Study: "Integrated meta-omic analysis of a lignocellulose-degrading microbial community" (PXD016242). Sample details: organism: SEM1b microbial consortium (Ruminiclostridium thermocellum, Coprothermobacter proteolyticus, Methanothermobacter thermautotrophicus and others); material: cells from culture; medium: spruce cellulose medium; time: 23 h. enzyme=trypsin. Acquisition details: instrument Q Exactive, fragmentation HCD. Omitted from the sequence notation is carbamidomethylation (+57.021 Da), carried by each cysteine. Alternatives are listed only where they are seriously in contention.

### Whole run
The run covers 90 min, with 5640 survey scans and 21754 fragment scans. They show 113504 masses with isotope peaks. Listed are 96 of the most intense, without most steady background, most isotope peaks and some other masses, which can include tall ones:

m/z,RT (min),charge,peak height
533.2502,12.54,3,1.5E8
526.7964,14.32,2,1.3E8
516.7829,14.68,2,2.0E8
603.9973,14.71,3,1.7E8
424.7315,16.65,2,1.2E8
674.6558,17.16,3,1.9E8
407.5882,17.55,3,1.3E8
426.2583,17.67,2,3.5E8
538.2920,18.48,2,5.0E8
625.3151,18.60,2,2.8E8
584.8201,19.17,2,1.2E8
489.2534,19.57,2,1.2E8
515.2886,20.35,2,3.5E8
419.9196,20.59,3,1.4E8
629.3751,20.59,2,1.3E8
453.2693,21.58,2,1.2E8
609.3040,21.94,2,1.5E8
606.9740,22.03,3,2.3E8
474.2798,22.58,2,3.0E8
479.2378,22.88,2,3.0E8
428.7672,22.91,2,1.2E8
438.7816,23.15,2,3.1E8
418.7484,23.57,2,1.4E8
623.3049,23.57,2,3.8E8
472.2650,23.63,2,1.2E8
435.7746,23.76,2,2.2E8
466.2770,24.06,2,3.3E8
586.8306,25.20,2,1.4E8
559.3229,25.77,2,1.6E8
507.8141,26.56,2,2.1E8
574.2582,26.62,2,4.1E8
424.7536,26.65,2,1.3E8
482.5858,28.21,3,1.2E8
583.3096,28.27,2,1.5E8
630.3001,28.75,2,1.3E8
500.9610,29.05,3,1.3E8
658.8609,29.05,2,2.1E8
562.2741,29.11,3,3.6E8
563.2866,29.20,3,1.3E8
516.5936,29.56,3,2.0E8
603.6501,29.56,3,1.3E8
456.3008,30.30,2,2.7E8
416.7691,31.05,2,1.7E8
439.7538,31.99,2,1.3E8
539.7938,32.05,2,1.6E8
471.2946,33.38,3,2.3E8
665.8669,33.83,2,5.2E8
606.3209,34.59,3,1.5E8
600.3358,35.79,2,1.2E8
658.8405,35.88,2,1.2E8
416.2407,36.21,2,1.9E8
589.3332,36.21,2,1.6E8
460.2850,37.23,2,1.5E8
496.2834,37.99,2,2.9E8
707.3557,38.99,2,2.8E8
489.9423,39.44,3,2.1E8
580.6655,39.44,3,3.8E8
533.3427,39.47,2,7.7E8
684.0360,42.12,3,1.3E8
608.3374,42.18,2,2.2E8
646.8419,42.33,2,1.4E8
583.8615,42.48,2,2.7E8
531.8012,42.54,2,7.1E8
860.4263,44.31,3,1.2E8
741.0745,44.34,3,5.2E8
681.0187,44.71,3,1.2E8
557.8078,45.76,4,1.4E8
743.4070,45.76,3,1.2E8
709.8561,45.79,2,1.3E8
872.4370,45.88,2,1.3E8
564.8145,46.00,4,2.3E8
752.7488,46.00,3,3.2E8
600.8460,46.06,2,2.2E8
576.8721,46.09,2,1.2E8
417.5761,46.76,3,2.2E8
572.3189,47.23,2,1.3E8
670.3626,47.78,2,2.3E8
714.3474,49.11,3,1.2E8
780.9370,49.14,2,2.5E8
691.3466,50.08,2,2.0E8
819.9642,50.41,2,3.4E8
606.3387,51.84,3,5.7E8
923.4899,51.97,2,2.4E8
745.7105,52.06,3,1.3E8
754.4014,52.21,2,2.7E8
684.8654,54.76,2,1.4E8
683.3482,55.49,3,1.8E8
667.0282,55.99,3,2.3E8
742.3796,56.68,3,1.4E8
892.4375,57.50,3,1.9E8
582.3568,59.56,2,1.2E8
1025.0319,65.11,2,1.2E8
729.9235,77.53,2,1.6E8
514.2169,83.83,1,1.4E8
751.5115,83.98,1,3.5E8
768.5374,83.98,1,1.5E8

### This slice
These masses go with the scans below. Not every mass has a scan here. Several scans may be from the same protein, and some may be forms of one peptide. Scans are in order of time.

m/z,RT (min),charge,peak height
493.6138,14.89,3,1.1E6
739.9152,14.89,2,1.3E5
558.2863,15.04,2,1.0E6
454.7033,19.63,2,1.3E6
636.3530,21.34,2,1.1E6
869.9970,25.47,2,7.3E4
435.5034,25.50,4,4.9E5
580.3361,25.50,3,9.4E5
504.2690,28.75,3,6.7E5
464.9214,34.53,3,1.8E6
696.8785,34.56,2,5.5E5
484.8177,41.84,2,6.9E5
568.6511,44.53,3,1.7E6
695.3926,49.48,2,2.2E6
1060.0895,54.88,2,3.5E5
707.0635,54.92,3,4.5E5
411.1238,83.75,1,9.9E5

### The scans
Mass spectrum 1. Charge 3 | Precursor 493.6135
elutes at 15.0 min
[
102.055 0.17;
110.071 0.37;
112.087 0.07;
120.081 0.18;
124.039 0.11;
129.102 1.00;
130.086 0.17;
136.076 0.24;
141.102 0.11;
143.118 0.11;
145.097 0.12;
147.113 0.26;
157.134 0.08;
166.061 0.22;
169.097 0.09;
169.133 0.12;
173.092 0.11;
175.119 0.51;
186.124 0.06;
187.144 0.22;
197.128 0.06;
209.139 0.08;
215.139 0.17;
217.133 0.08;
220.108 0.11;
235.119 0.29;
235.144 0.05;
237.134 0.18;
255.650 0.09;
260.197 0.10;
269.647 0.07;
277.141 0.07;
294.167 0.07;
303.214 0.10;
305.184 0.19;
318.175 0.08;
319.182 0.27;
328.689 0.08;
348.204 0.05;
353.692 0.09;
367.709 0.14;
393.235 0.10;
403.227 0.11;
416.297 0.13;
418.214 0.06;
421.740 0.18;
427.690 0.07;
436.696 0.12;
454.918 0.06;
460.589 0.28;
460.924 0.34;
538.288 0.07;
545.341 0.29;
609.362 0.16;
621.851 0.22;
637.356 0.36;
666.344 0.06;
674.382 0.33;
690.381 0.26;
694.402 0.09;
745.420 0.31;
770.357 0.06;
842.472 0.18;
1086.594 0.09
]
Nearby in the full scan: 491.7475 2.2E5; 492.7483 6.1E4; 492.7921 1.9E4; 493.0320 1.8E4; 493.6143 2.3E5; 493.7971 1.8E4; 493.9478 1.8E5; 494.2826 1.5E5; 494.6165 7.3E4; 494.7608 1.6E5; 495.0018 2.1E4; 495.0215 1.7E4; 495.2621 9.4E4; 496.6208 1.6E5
Peaks accounted for: immonium E at 102.055 | immonium H at 110.071 | immonium R-NH3 at 112.087 | immonium F at 120.081 | int PA-CO at 141.102 | int PA at 169.097 | y1 at 175.119 | a2 at 209.139 | b2 at 237.134 | int HR at 294.167 | y2 at 303.214 | b5^2 at 319.182 | y5-H2O^2 at 328.689 | b6^2 at 367.709 | b3 at 393.235 | b7^2 at 403.227 | y3 at 416.297 | y7^2 at 421.740 | y11^3 at 460.589 | y11^3 M+1 at 460.924 | int HRPF at 538.288 | y4 at 545.341 | a5 at 609.362 | y10^2 at 621.851 | b5 at 637.356 | y5 at 674.382 | y11^2 at 690.381 | y6 at 745.420 | y7 at 842.472 | y9 at 1086.594
Shortlist:
- VHRPFPAEEIKR [99%]
From: a variant or close relative of Pyruvate synthase subunit PorA (porA, P56810, Methanothermobacter thermautotrophicus)

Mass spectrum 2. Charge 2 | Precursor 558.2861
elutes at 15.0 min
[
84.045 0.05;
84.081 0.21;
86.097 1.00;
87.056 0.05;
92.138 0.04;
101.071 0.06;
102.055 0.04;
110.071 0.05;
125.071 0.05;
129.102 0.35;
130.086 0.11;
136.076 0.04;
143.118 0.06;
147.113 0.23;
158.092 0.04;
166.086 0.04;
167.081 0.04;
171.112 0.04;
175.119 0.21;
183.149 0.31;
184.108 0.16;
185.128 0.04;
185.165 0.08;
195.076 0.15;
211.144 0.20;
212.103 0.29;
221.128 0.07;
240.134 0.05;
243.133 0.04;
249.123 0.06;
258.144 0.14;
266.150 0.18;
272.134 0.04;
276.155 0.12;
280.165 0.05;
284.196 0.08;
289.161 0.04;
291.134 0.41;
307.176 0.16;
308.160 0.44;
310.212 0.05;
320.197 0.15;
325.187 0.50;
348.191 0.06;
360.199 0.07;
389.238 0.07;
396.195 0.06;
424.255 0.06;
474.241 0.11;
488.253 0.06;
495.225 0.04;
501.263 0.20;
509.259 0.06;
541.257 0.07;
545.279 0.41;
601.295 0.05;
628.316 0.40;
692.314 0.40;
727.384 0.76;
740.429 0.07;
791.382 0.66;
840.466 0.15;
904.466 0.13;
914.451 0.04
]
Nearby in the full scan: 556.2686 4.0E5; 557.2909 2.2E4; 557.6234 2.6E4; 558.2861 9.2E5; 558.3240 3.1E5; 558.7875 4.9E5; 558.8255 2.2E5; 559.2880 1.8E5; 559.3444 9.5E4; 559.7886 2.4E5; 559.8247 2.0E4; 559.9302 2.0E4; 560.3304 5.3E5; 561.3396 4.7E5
Peaks accounted for: immonium L/I at 86.097 | a1 at 87.056 | y1-NH3 at 158.092 | y1 at 175.119 | int PI-CO at 183.149 | a2 at 184.108 | b2-NH3 at 195.076 | int PI at 211.144 | b2 at 212.103 | y2-NH3 at 272.134 | y2 at 289.161 | b3-H2O at 307.176 | b3-NH3 at 308.160 | int PIV at 310.212 | b3 at 325.187 | y3 at 360.199 | y7^2 at 396.195 | b4 at 424.255 | y4 at 474.241 | y9^2 at 501.263 | y5 at 545.279 | y6-CH4SO at 628.316 | y6 at 692.314 | y7-CH4SO at 727.384 | y7 at 791.382 | y8-CH4SO at 840.466 | y8 at 904.466
Shortlist:
- NPIVM[Oxidation]ANANR [99%]
From: Pyruvate synthase subunit PorA (porA, P56810, Methanothermobacter thermautotrophicus)

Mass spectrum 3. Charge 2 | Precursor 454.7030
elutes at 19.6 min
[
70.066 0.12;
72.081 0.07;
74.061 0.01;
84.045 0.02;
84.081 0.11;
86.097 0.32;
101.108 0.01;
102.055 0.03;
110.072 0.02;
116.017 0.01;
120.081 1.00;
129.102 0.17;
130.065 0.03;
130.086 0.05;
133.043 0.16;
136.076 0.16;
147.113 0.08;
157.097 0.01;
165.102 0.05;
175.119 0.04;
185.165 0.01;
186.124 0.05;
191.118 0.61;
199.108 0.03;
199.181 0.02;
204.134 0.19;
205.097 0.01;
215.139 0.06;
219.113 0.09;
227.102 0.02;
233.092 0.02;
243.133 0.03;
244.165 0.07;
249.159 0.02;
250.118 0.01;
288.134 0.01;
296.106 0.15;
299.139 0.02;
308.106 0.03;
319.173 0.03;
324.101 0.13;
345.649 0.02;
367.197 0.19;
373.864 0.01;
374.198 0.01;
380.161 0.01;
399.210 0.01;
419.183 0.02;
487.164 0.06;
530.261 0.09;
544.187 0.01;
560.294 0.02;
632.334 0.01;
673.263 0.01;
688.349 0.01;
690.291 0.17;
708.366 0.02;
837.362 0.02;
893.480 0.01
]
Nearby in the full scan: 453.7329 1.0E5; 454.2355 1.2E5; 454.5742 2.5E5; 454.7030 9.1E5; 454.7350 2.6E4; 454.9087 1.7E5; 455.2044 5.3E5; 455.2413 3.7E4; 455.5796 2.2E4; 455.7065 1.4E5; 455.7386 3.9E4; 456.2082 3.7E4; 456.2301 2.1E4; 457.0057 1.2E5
Peaks accounted for: immonium K-NH3 at 84.081 | immonium K at 101.108 | immonium F at 120.081 | y1-H2O at 129.102 | y1-NH3 at 130.086 | immonium C(cam) at 133.043 | immonium Y at 136.076 | y1 at 147.113 | y2-H2O at 186.124 | a2 at 191.118 | y2 at 204.134 | b2 at 219.113 | int CY-CO at 296.106 | int FC at 308.106 | int CY at 324.101 | y5^2 at 345.649 | y3 at 367.197 | y6^2 at 419.183 | int CYY at 487.164 | y4 at 530.261 | int CYYG at 544.187 | y5-NH3 at 673.263 | y5 at 690.291 | y6 at 837.362
Shortlist:
- AFCYYGK [99%]
From: Oxidoreductase domain-containing protein (Cst_c15970, L7VSQ9, Thermoclostridium stercorarium)

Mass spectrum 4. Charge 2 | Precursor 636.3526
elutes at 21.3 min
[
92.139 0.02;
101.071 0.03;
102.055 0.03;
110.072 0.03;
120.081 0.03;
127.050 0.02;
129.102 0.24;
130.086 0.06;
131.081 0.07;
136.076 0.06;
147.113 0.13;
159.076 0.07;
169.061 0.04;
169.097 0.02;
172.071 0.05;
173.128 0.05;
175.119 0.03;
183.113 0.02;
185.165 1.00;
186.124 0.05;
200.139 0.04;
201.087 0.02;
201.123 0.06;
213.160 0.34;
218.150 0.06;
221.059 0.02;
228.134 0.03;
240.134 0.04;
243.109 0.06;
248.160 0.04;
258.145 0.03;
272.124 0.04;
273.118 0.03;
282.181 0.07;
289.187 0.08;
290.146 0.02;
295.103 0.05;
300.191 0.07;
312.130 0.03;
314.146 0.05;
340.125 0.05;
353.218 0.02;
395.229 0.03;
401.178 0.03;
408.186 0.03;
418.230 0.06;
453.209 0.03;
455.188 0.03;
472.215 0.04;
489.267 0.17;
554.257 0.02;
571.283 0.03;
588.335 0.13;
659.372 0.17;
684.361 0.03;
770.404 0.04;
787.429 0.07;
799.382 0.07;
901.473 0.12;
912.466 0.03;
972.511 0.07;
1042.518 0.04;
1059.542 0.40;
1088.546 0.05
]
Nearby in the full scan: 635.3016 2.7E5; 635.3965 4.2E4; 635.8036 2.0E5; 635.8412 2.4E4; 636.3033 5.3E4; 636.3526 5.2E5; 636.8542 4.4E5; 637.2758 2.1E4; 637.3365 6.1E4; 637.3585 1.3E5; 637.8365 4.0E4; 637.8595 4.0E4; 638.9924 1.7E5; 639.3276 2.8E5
Peaks accounted for: immonium Q at 101.071 | immonium E at 102.055 | y1-H2O at 129.102 | y1-NH3 at 130.086 | int SA-CO at 131.081 | y1 at 147.113 | int SA at 159.076 | a2 at 185.165 | y2-H2O at 200.139 | int AE at 201.087 | y2-NH3 at 201.123 | b2 at 213.160 | y2 at 218.150 | int NQ at 243.109 | int AEA at 272.124 | int SAN at 273.118 | b3-H2O at 282.181 | y3 at 289.187 | b3 at 300.191 | int ANQ at 314.146 | b4-H2O at 353.218 | int SANQ at 401.178 | y4 at 418.230 | y5 at 489.267 | y6 at 588.335 | y7 at 659.372 | b7 at 684.361 | y8-NH3 at 770.404 | y8 at 787.429 | y9 at 901.473 | y10 at 972.511 | y11-NH3 at 1042.518 | y11 at 1059.542
Shortlist:
- VISANQAVAEAAK [99%]
From: Pyruvate synthase subunit PorA (porA, P56810, Methanothermobacter thermautotrophicus)

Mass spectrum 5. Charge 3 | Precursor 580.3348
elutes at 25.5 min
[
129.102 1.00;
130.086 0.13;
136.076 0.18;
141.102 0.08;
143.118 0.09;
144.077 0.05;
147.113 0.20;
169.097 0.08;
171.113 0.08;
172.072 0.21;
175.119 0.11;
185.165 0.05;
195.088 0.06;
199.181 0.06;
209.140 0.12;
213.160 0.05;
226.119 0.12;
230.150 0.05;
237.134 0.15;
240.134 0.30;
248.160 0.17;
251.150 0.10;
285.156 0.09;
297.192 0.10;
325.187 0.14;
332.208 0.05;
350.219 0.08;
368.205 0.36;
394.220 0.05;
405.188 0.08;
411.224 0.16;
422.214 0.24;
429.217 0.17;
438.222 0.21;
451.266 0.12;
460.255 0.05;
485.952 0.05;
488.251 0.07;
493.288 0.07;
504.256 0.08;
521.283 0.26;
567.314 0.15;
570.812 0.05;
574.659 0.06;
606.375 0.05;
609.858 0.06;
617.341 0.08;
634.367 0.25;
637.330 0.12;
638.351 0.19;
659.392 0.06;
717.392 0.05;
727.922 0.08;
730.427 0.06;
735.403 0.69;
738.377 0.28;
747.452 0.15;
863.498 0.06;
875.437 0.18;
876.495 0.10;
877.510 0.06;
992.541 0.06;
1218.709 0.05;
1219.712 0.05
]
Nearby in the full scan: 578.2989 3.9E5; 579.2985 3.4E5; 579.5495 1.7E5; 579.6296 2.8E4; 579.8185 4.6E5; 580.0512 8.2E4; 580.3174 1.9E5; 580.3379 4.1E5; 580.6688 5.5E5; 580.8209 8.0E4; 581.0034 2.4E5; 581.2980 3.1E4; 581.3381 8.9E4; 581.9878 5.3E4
Peaks accounted for: y1-H2O at 129.102 | y1-NH3 at 130.086 | immonium Y at 136.076 | int PA-CO at 141.102 | int GL-CO at 143.118 | a2 at 144.077 | y1 at 147.113 | int PA at 169.097 | int GL at 171.113 | b2 at 172.072 | int VL-CO at 185.165 | int HV-CO at 209.140 | int VL at 213.160 | int PAG at 226.119 | y2-H2O at 230.150 | int HV at 237.134 | y2 at 248.160 | int LH at 251.150 | b3 at 285.156 | int KPA at 297.192 | int PAGV at 325.187 | int LHV at 350.219 | y7^2 at 368.205 | a4 at 394.220 | b4-NH3 at 405.188 | y3 at 411.224 | b4 at 422.214 | int PAGVY at 488.251 | a5 at 493.288 | b5-NH3 at 504.256 | b5 at 521.283 | y5 at 567.314 | p-NH3^3 at 574.659 | a6 at 606.375 | y11^2 at 609.858 | b6-NH3 at 617.341 | b6 at 634.367 | y6 at 638.351 | y12^2 at 659.392 | y7-H2O at 717.392 | y13^2 at 727.922 | b7-NH3 at 730.427 | y7 at 735.403 | b7 at 747.452 | y8 at 863.498 | b8 at 876.495 | y9 at 992.541 | y11 at 1218.709 | y11 M+1 at 1219.712
Shortlist:
- NGLHVLIEKPAGVYTK [99%]
From: Oxidoreductase domain-containing protein (Cst_c15970, L7VSQ9, Thermoclostridium stercorarium)

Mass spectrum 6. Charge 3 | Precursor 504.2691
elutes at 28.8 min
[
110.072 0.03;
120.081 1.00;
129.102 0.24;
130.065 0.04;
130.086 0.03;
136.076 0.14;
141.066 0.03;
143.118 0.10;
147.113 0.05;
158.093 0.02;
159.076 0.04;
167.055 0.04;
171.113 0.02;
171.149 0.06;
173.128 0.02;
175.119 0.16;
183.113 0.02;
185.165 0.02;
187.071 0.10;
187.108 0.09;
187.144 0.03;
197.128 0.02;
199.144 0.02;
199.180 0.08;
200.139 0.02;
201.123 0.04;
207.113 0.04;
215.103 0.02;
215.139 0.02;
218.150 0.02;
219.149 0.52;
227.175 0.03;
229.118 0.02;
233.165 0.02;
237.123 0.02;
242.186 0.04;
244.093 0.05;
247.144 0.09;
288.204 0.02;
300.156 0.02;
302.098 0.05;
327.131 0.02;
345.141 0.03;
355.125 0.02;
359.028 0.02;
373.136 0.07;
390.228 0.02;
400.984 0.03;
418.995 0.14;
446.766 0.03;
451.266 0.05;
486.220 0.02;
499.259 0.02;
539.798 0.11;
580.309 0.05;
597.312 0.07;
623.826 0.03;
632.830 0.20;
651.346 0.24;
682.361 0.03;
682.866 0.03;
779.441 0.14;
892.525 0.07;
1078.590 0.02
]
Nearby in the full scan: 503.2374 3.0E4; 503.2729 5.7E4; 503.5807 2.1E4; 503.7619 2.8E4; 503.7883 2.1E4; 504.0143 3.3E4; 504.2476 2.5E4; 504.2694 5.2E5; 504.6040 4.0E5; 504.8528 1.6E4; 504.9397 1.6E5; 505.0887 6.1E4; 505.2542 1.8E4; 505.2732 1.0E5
Peaks accounted for: immonium F at 120.081 | immonium Y at 136.076 | int VA-CO at 143.118 | y1-NH3 at 158.093 | int AD-CO at 159.076 | int VA at 171.113 | y1 at 175.119 | int AD at 187.071 | int KA at 200.139 | a2 at 219.149 | int LK at 242.186 | int ADG at 244.093 | b2 at 247.144 | y2 at 288.204 | int GEL at 300.156 | int DGE at 302.098 | int ADGE at 373.136 | y6^2 at 390.228 | y7^2 at 446.766 | y3 at 451.266 | y9^2 at 539.798 | y4 at 580.309 | y10^2 at 597.312 | y11-H2O^2 at 623.826 | y11^2 at 632.830 | y5 at 651.346 | y12^2 at 682.361 | y12^2 M+1 at 682.866 | y6 at 779.441 | y7 at 892.525 | y9 at 1078.590
Shortlist:
- FVADGELKAEYIR [99%]
From: Pyruvate synthase subunit PorA (porA, P56810, Methanothermobacter thermautotrophicus)

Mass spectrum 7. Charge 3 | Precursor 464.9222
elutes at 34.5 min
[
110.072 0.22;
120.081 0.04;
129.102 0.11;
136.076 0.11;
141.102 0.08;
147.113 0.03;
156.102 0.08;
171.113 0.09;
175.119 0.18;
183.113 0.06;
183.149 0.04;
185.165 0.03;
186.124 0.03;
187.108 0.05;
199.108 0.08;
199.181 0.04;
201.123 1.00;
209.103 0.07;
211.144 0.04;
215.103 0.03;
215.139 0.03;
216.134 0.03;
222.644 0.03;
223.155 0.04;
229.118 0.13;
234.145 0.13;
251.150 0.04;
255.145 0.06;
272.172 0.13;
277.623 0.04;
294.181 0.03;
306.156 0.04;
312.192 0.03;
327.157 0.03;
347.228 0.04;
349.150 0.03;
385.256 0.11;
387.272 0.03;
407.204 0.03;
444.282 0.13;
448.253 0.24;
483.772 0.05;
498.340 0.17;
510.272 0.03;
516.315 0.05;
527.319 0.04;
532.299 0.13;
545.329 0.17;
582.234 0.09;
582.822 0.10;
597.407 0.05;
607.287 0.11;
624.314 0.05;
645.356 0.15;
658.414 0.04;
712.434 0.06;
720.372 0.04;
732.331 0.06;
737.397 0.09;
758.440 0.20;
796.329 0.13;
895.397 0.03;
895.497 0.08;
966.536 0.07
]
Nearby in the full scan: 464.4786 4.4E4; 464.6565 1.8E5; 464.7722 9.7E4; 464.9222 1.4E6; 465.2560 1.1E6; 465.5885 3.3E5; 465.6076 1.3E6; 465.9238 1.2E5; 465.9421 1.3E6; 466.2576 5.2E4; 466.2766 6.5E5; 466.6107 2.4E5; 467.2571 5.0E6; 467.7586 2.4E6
Peaks accounted for: immonium H at 110.072 | int TP-CO at 171.113 | y1 at 175.119 | int TP at 199.108 | a2 at 201.123 | int AH at 209.103 | int IT at 215.139 | int HI-CO at 223.155 | b2 at 229.118 | int HI at 251.150 | int ITP-H2O at 294.181 | int PAH at 306.156 | int ITP at 312.192 | y3 at 387.272 | int TPAH at 407.204 | y7^2 at 448.253 | y8^2 at 483.772 | y4 at 516.315 | y9^2 at 532.299 | y10^2 at 582.822 | y5 at 645.356 | y6 at 758.440 | y7 at 895.497 | y8 at 966.536
Shortlist:
- DITPAHIEEIVR [99%]
From: Pyruvate synthase subunit PorA (porA, P56810, Methanothermobacter thermautotrophicus)

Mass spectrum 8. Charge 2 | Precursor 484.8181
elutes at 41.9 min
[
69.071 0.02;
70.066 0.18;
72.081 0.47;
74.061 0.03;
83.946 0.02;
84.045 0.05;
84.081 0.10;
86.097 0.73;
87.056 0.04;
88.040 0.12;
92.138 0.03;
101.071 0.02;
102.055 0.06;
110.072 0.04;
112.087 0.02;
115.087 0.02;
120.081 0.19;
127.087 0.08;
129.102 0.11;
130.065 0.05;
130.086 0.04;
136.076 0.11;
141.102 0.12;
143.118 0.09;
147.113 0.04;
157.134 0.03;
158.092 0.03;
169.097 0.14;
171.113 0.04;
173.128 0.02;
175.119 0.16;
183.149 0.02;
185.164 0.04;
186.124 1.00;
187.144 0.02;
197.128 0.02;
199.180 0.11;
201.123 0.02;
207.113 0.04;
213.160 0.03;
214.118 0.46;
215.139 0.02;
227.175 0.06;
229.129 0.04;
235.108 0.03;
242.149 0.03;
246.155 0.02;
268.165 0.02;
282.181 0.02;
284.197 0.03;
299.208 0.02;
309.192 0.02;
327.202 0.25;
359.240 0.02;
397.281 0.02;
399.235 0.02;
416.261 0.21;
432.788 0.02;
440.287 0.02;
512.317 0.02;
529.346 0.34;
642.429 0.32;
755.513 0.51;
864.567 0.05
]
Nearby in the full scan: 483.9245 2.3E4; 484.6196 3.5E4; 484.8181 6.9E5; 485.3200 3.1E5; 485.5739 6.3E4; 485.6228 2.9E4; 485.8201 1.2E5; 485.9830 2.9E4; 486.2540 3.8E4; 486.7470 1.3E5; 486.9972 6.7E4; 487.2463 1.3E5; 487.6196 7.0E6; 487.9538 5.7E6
Peaks accounted for: immonium V at 72.081 | immonium L/I at 86.097 | a1 at 87.056 | immonium R-NH3 at 112.087 | int LG-CO at 143.118 | y1-NH3 at 158.092 | int LG at 171.113 | y1 at 175.119 | int VL-CO at 185.164 | a2 at 186.124 | int LI-CO at 199.180 | int VL at 213.160 | b2 at 214.118 | int LI at 227.175 | y2-NH3 at 229.129 | int GLA at 242.149 | y2 at 246.155 | int ILG at 284.197 | a3 at 299.208 | b3-H2O at 309.192 | b3 at 327.202 | y3 at 359.240 | int LILG at 397.281 | y4-NH3 at 399.235 | y4 at 416.261 | b4 at 440.287 | y5-NH3 at 512.317 | y5 at 529.346 | y6 at 642.429 | y7 at 755.513
Shortlist:
- NVLILGLAR [99%]
From: UDP-N-acetylmuramoylalanine--D-glutamate ligase (murD, F4LT15, Tepidanaerobacter acetatoxydans)

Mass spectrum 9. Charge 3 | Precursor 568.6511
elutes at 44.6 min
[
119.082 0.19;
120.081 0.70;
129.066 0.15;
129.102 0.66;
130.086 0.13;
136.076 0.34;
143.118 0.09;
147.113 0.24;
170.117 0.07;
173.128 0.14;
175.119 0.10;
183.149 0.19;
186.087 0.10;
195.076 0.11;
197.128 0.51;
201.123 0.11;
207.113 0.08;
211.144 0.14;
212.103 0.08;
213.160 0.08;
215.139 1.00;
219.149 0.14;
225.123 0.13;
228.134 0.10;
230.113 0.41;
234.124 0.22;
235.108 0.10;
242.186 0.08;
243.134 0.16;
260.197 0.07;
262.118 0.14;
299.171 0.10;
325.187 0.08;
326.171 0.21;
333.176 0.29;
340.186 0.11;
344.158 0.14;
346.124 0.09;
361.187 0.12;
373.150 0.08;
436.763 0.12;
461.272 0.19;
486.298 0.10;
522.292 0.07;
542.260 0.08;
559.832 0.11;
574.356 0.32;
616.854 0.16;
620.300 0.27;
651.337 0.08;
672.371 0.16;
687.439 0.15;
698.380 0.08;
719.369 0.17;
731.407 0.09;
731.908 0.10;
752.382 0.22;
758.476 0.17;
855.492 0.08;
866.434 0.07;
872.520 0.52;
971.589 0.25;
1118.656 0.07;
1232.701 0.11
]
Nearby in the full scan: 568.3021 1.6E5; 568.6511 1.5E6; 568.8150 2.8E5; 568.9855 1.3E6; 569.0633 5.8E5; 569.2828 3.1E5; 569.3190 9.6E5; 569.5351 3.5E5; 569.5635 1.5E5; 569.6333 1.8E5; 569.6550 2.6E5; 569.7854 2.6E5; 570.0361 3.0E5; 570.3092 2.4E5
Peaks accounted for: immonium F at 120.081 | y1-H2O at 129.102 | y1-NH3 at 130.086 | y1 at 147.113 | int NA at 186.087 | int TQ-H2O at 212.103 | a2 at 215.139 | b2-H2O at 225.123 | int TQ at 230.113 | int NF-CO at 234.124 | int LK at 242.186 | b2 at 243.134 | int NF at 262.118 | int NAI at 299.171 | b3-H2O at 326.171 | y3 at 333.176 | int TQN at 344.158 | int NFV at 361.187 | y8^2 at 436.763 | y4 at 461.272 | y9^2 at 486.298 | y10^2 at 559.832 | y5 at 574.356 | y11^2 at 616.854 | y12-NH3^2 at 672.371 | y6 at 687.439 | y13^2 at 731.407 | y13^2 M+1 at 731.908 | y7 at 758.476 | y8-NH3 at 855.492 | y8 at 872.520 | y9 at 971.589 | y10 at 1118.656 | y11 at 1232.701
Shortlist:
- EITQNFVNAILKGEK [99%]
From: Oxidoreductase domain-containing protein (Cst_c15970, L7VSQ9, Thermoclostridium stercorarium)

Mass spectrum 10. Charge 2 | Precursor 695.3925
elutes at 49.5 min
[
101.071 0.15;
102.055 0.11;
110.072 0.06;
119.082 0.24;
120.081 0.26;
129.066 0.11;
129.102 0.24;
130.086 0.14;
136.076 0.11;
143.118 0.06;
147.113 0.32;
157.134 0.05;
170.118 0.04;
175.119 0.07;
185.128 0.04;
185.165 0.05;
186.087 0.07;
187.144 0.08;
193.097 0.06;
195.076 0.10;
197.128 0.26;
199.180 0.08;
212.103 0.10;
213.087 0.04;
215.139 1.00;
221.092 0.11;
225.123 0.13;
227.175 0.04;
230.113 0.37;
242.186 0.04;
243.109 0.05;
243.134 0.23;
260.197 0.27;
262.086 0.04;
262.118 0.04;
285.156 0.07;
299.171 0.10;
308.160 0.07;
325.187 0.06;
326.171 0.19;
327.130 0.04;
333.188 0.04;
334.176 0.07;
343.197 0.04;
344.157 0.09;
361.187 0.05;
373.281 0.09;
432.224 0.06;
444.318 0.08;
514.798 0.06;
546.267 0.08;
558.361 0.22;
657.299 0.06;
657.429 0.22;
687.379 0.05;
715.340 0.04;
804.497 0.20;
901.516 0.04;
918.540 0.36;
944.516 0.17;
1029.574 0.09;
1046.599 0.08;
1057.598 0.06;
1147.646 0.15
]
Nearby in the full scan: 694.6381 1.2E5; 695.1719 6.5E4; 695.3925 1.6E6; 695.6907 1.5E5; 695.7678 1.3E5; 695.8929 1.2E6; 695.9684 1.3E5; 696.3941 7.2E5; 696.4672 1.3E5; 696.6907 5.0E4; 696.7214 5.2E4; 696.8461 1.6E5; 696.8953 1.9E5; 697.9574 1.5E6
Relative to scan 9, this peptide measures about 314.16 Da lighter. The peaks in common include scan 9's b2 and y1. Moved by the same mass: that scan's y5 to 260.197 (y2 here), y6 to 373.281 (y3 here), y7 to 444.318 (y4 here), y8 to 558.361 (y5 here), y9 to 657.429 (y6 here).
Peaks accounted for: immonium Q at 101.071 | a1 at 102.055 | immonium F at 120.081 | y1-H2O at 129.102 | y1-NH3 at 130.086 | y1 at 147.113 | int AI-CO at 157.134 | int AI at 185.128 | int NA at 186.087 | int IL-CO at 199.180 | int TQ-H2O at 212.103 | a2 at 215.139 | b2-H2O at 225.123 | int IL at 227.175 | int TQ at 230.113 | y2-H2O at 242.186 | int QN at 243.109 | b2 at 243.134 | y2 at 260.197 | int NF at 262.118 | int VNA at 285.156 | int NAI at 299.171 | int ITQ-H2O at 325.187 | b3-H2O at 326.171 | int ITQ at 343.197 | int TQN at 344.157 | int NFV at 361.187 | y3 at 373.281 | int FVNA at 432.224 | y4 at 444.318 | y5 at 558.361 | y6 at 657.429 | b6-H2O at 715.340 | y7 at 804.497 | y8-NH3 at 901.516 | y8 at 918.540 | y9-NH3 at 1029.574 | y9 at 1046.599 | y10 at 1147.646
Shortlist:
- EITQNFVNAILK [99%]
From: Oxidoreductase domain-containing protein (Cst_c15970, L7VSQ9, Thermoclostridium stercorarium)

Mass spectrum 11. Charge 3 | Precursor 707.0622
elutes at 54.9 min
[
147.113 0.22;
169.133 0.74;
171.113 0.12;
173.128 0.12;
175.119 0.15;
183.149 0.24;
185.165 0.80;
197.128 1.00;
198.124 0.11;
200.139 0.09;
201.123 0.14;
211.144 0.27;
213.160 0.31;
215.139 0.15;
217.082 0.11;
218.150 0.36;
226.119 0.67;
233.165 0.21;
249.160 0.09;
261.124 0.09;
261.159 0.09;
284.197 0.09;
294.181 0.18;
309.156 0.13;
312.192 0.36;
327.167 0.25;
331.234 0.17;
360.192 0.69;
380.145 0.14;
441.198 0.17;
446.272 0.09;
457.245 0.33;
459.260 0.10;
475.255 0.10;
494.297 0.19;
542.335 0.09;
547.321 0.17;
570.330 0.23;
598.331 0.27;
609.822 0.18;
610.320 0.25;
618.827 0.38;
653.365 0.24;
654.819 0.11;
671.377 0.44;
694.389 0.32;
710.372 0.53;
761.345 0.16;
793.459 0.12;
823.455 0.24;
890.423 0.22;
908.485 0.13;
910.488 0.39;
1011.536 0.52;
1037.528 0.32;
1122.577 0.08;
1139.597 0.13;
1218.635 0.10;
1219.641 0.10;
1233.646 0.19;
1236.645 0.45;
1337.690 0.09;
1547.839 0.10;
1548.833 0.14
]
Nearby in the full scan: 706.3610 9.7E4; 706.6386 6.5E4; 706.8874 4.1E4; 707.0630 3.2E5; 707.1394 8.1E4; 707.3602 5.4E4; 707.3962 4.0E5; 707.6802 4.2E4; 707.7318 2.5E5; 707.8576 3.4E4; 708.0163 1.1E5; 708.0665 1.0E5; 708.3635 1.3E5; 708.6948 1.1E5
Peaks accounted for: y1 at 147.113 | a2 at 185.165 | y2-H2O at 200.139 | y2-NH3 at 201.123 | b2 at 213.160 | y2 at 218.150 | int PIT-H2O at 294.181 | int TPQ-H2O at 309.156 | int PIT at 312.192 | int TPQ at 327.167 | y3 at 331.234 | int PVY at 360.192 | int SEY at 380.145 | int PVYP at 457.245 | int YPIT at 475.255 | y4 at 494.297 | int PVYPI at 570.330 | y11-H2O^2 at 609.822 | y11-NH3^2 at 610.320 | y11^2 at 618.827 | int PVYPIT at 671.377 | y6 at 710.372 | y7 at 823.455 | y8 at 910.488 | y9 at 1011.536 | y10-NH3 at 1122.577 | y10 at 1139.597 | y11-H2O at 1218.635 | y11-H2O M+1 at 1219.641 | y11 at 1236.645 | y12 at 1337.690 | y14 at 1547.839 | y14 M+1 at 1548.833
Shortlist:
- VIPVYPITPQTSISEYLAK [99%]
From: Pyruvate synthase subunit PorA (porA, P56810, Methanothermobacter thermautotrophicus)

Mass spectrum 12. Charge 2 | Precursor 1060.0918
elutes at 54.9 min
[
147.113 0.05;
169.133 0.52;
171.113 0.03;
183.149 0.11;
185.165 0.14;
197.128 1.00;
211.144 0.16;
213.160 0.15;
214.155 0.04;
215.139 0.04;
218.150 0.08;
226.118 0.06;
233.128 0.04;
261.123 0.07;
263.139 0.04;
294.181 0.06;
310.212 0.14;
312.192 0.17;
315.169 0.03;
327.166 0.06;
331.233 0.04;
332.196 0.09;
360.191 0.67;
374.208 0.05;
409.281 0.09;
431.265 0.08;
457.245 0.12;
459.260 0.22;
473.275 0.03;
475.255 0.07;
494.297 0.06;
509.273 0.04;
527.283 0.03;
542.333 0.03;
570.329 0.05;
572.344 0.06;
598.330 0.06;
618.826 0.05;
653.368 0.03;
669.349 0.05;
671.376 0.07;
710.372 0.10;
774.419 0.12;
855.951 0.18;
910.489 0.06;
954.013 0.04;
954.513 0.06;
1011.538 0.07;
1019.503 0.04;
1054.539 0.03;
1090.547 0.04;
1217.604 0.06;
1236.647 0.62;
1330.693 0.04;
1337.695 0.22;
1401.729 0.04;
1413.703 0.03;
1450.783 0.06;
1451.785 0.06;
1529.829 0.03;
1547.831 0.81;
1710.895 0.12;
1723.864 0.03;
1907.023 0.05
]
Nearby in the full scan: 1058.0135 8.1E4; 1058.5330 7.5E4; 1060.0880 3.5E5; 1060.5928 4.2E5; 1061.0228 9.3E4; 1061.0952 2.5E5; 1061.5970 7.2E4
The same neutral mass as scan 11, in a different charge state and at about the same time. Shared peaks include that scan's y4, y6, y8, y9, y11, y11^2, y12 and y14.
Peaks accounted for: y1 at 147.113 | int PV-CO at 169.133 | int IP-CO at 183.149 | a2 at 185.165 | int PV at 197.128 | int IP at 211.144 | b2 at 213.160 | int IT at 215.139 | y2 at 218.150 | int PQ at 226.118 | int YP-CO at 233.128 | int YP at 261.123 | int VY at 263.139 | int PIT-H2O at 294.181 | b3 at 310.212 | int PIT at 312.192 | int TPQ at 327.166 | y3 at 331.233 | int PVY at 360.191 | int YPI at 374.208 | b4 at 409.281 | int PVYP at 457.245 | int IPVY at 473.275 | int YPIT at 475.255 | y4 at 494.297 | int PQTSI at 527.283 | int PVYPI at 570.329 | b5 at 572.344 | y11^2 at 618.826 | y12^2 at 669.349 | int PVYPIT at 671.376 | y6 at 710.372 | y14^2 at 774.419 | y15^2 at 855.951 | y8 at 910.489 | y17^2 at 954.013 | y17^2 M+1 at 954.513 | y9 at 1011.538 | y11 at 1236.647 | y12 at 1337.695 | y13 at 1450.783 | y13 M+1 at 1451.785 | y14-H2O at 1529.829 | y14 at 1547.831 | y15 at 1710.895 | y17 at 1907.023
Shortlist:
- VIPVYPITPQTSISEYLAK [99%]
From: Pyruvate synthase subunit PorA (porA, P56810, Methanothermobacter thermautotrophicus)

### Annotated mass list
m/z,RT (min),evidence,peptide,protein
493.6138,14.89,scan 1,VHRPFPAEEIKR,a variant or close relative of porA
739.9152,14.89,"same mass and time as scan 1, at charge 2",VHRPFPAEEIKR,a variant or close relative of porA
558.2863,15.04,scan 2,NPIVM[Oxidation]ANANR,porA
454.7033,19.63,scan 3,AFCYYGK,Oxidoreductase domain-containing protein (L7VSQ9)
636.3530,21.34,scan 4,VISANQAVAEAAK,porA
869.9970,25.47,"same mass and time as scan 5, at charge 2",NGLHVLIEKPAGVYTK,Oxidoreductase domain-containing protein (L7VSQ9)
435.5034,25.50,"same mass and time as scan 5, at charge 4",NGLHVLIEKPAGVYTK,Oxidoreductase domain-containing protein (L7VSQ9)
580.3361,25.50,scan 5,NGLHVLIEKPAGVYTK,Oxidoreductase domain-containing protein (L7VSQ9)
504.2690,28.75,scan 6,FVADGELKAEYIR,porA
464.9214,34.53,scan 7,DITPAHIEEIVR,porA
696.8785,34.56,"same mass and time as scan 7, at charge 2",DITPAHIEEIVR,porA
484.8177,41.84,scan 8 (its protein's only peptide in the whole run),NVLILGLAR,murD (rests on one peptide)
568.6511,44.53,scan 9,EITQNFVNAILKGEK,Oxidoreductase domain-containing protein (L7VSQ9)
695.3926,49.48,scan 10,EITQNFVNAILK,Oxidoreductase domain-containing protein (L7VSQ9)
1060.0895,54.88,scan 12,VIPVYPITPQTSISEYLAK,porA
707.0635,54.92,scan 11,VIPVYPITPQTSISEYLAK,porA
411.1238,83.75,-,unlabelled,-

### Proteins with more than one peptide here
- Scans 1, 2, 4, 6, 7, 11 and 12: 6 peptides of Pyruvate synthase subunit PorA (porA, P56810, Methanothermobacter thermautotrophicus) or of its close relatives.
- Scans 3, 5, 9 and 10: 4 peptides of Oxidoreductase domain-containing protein (Cst_c15970, L7VSQ9, Thermoclostridium stercorarium). These scans cover residues 90-105, 204-210 and 306-320 of its 369 residues.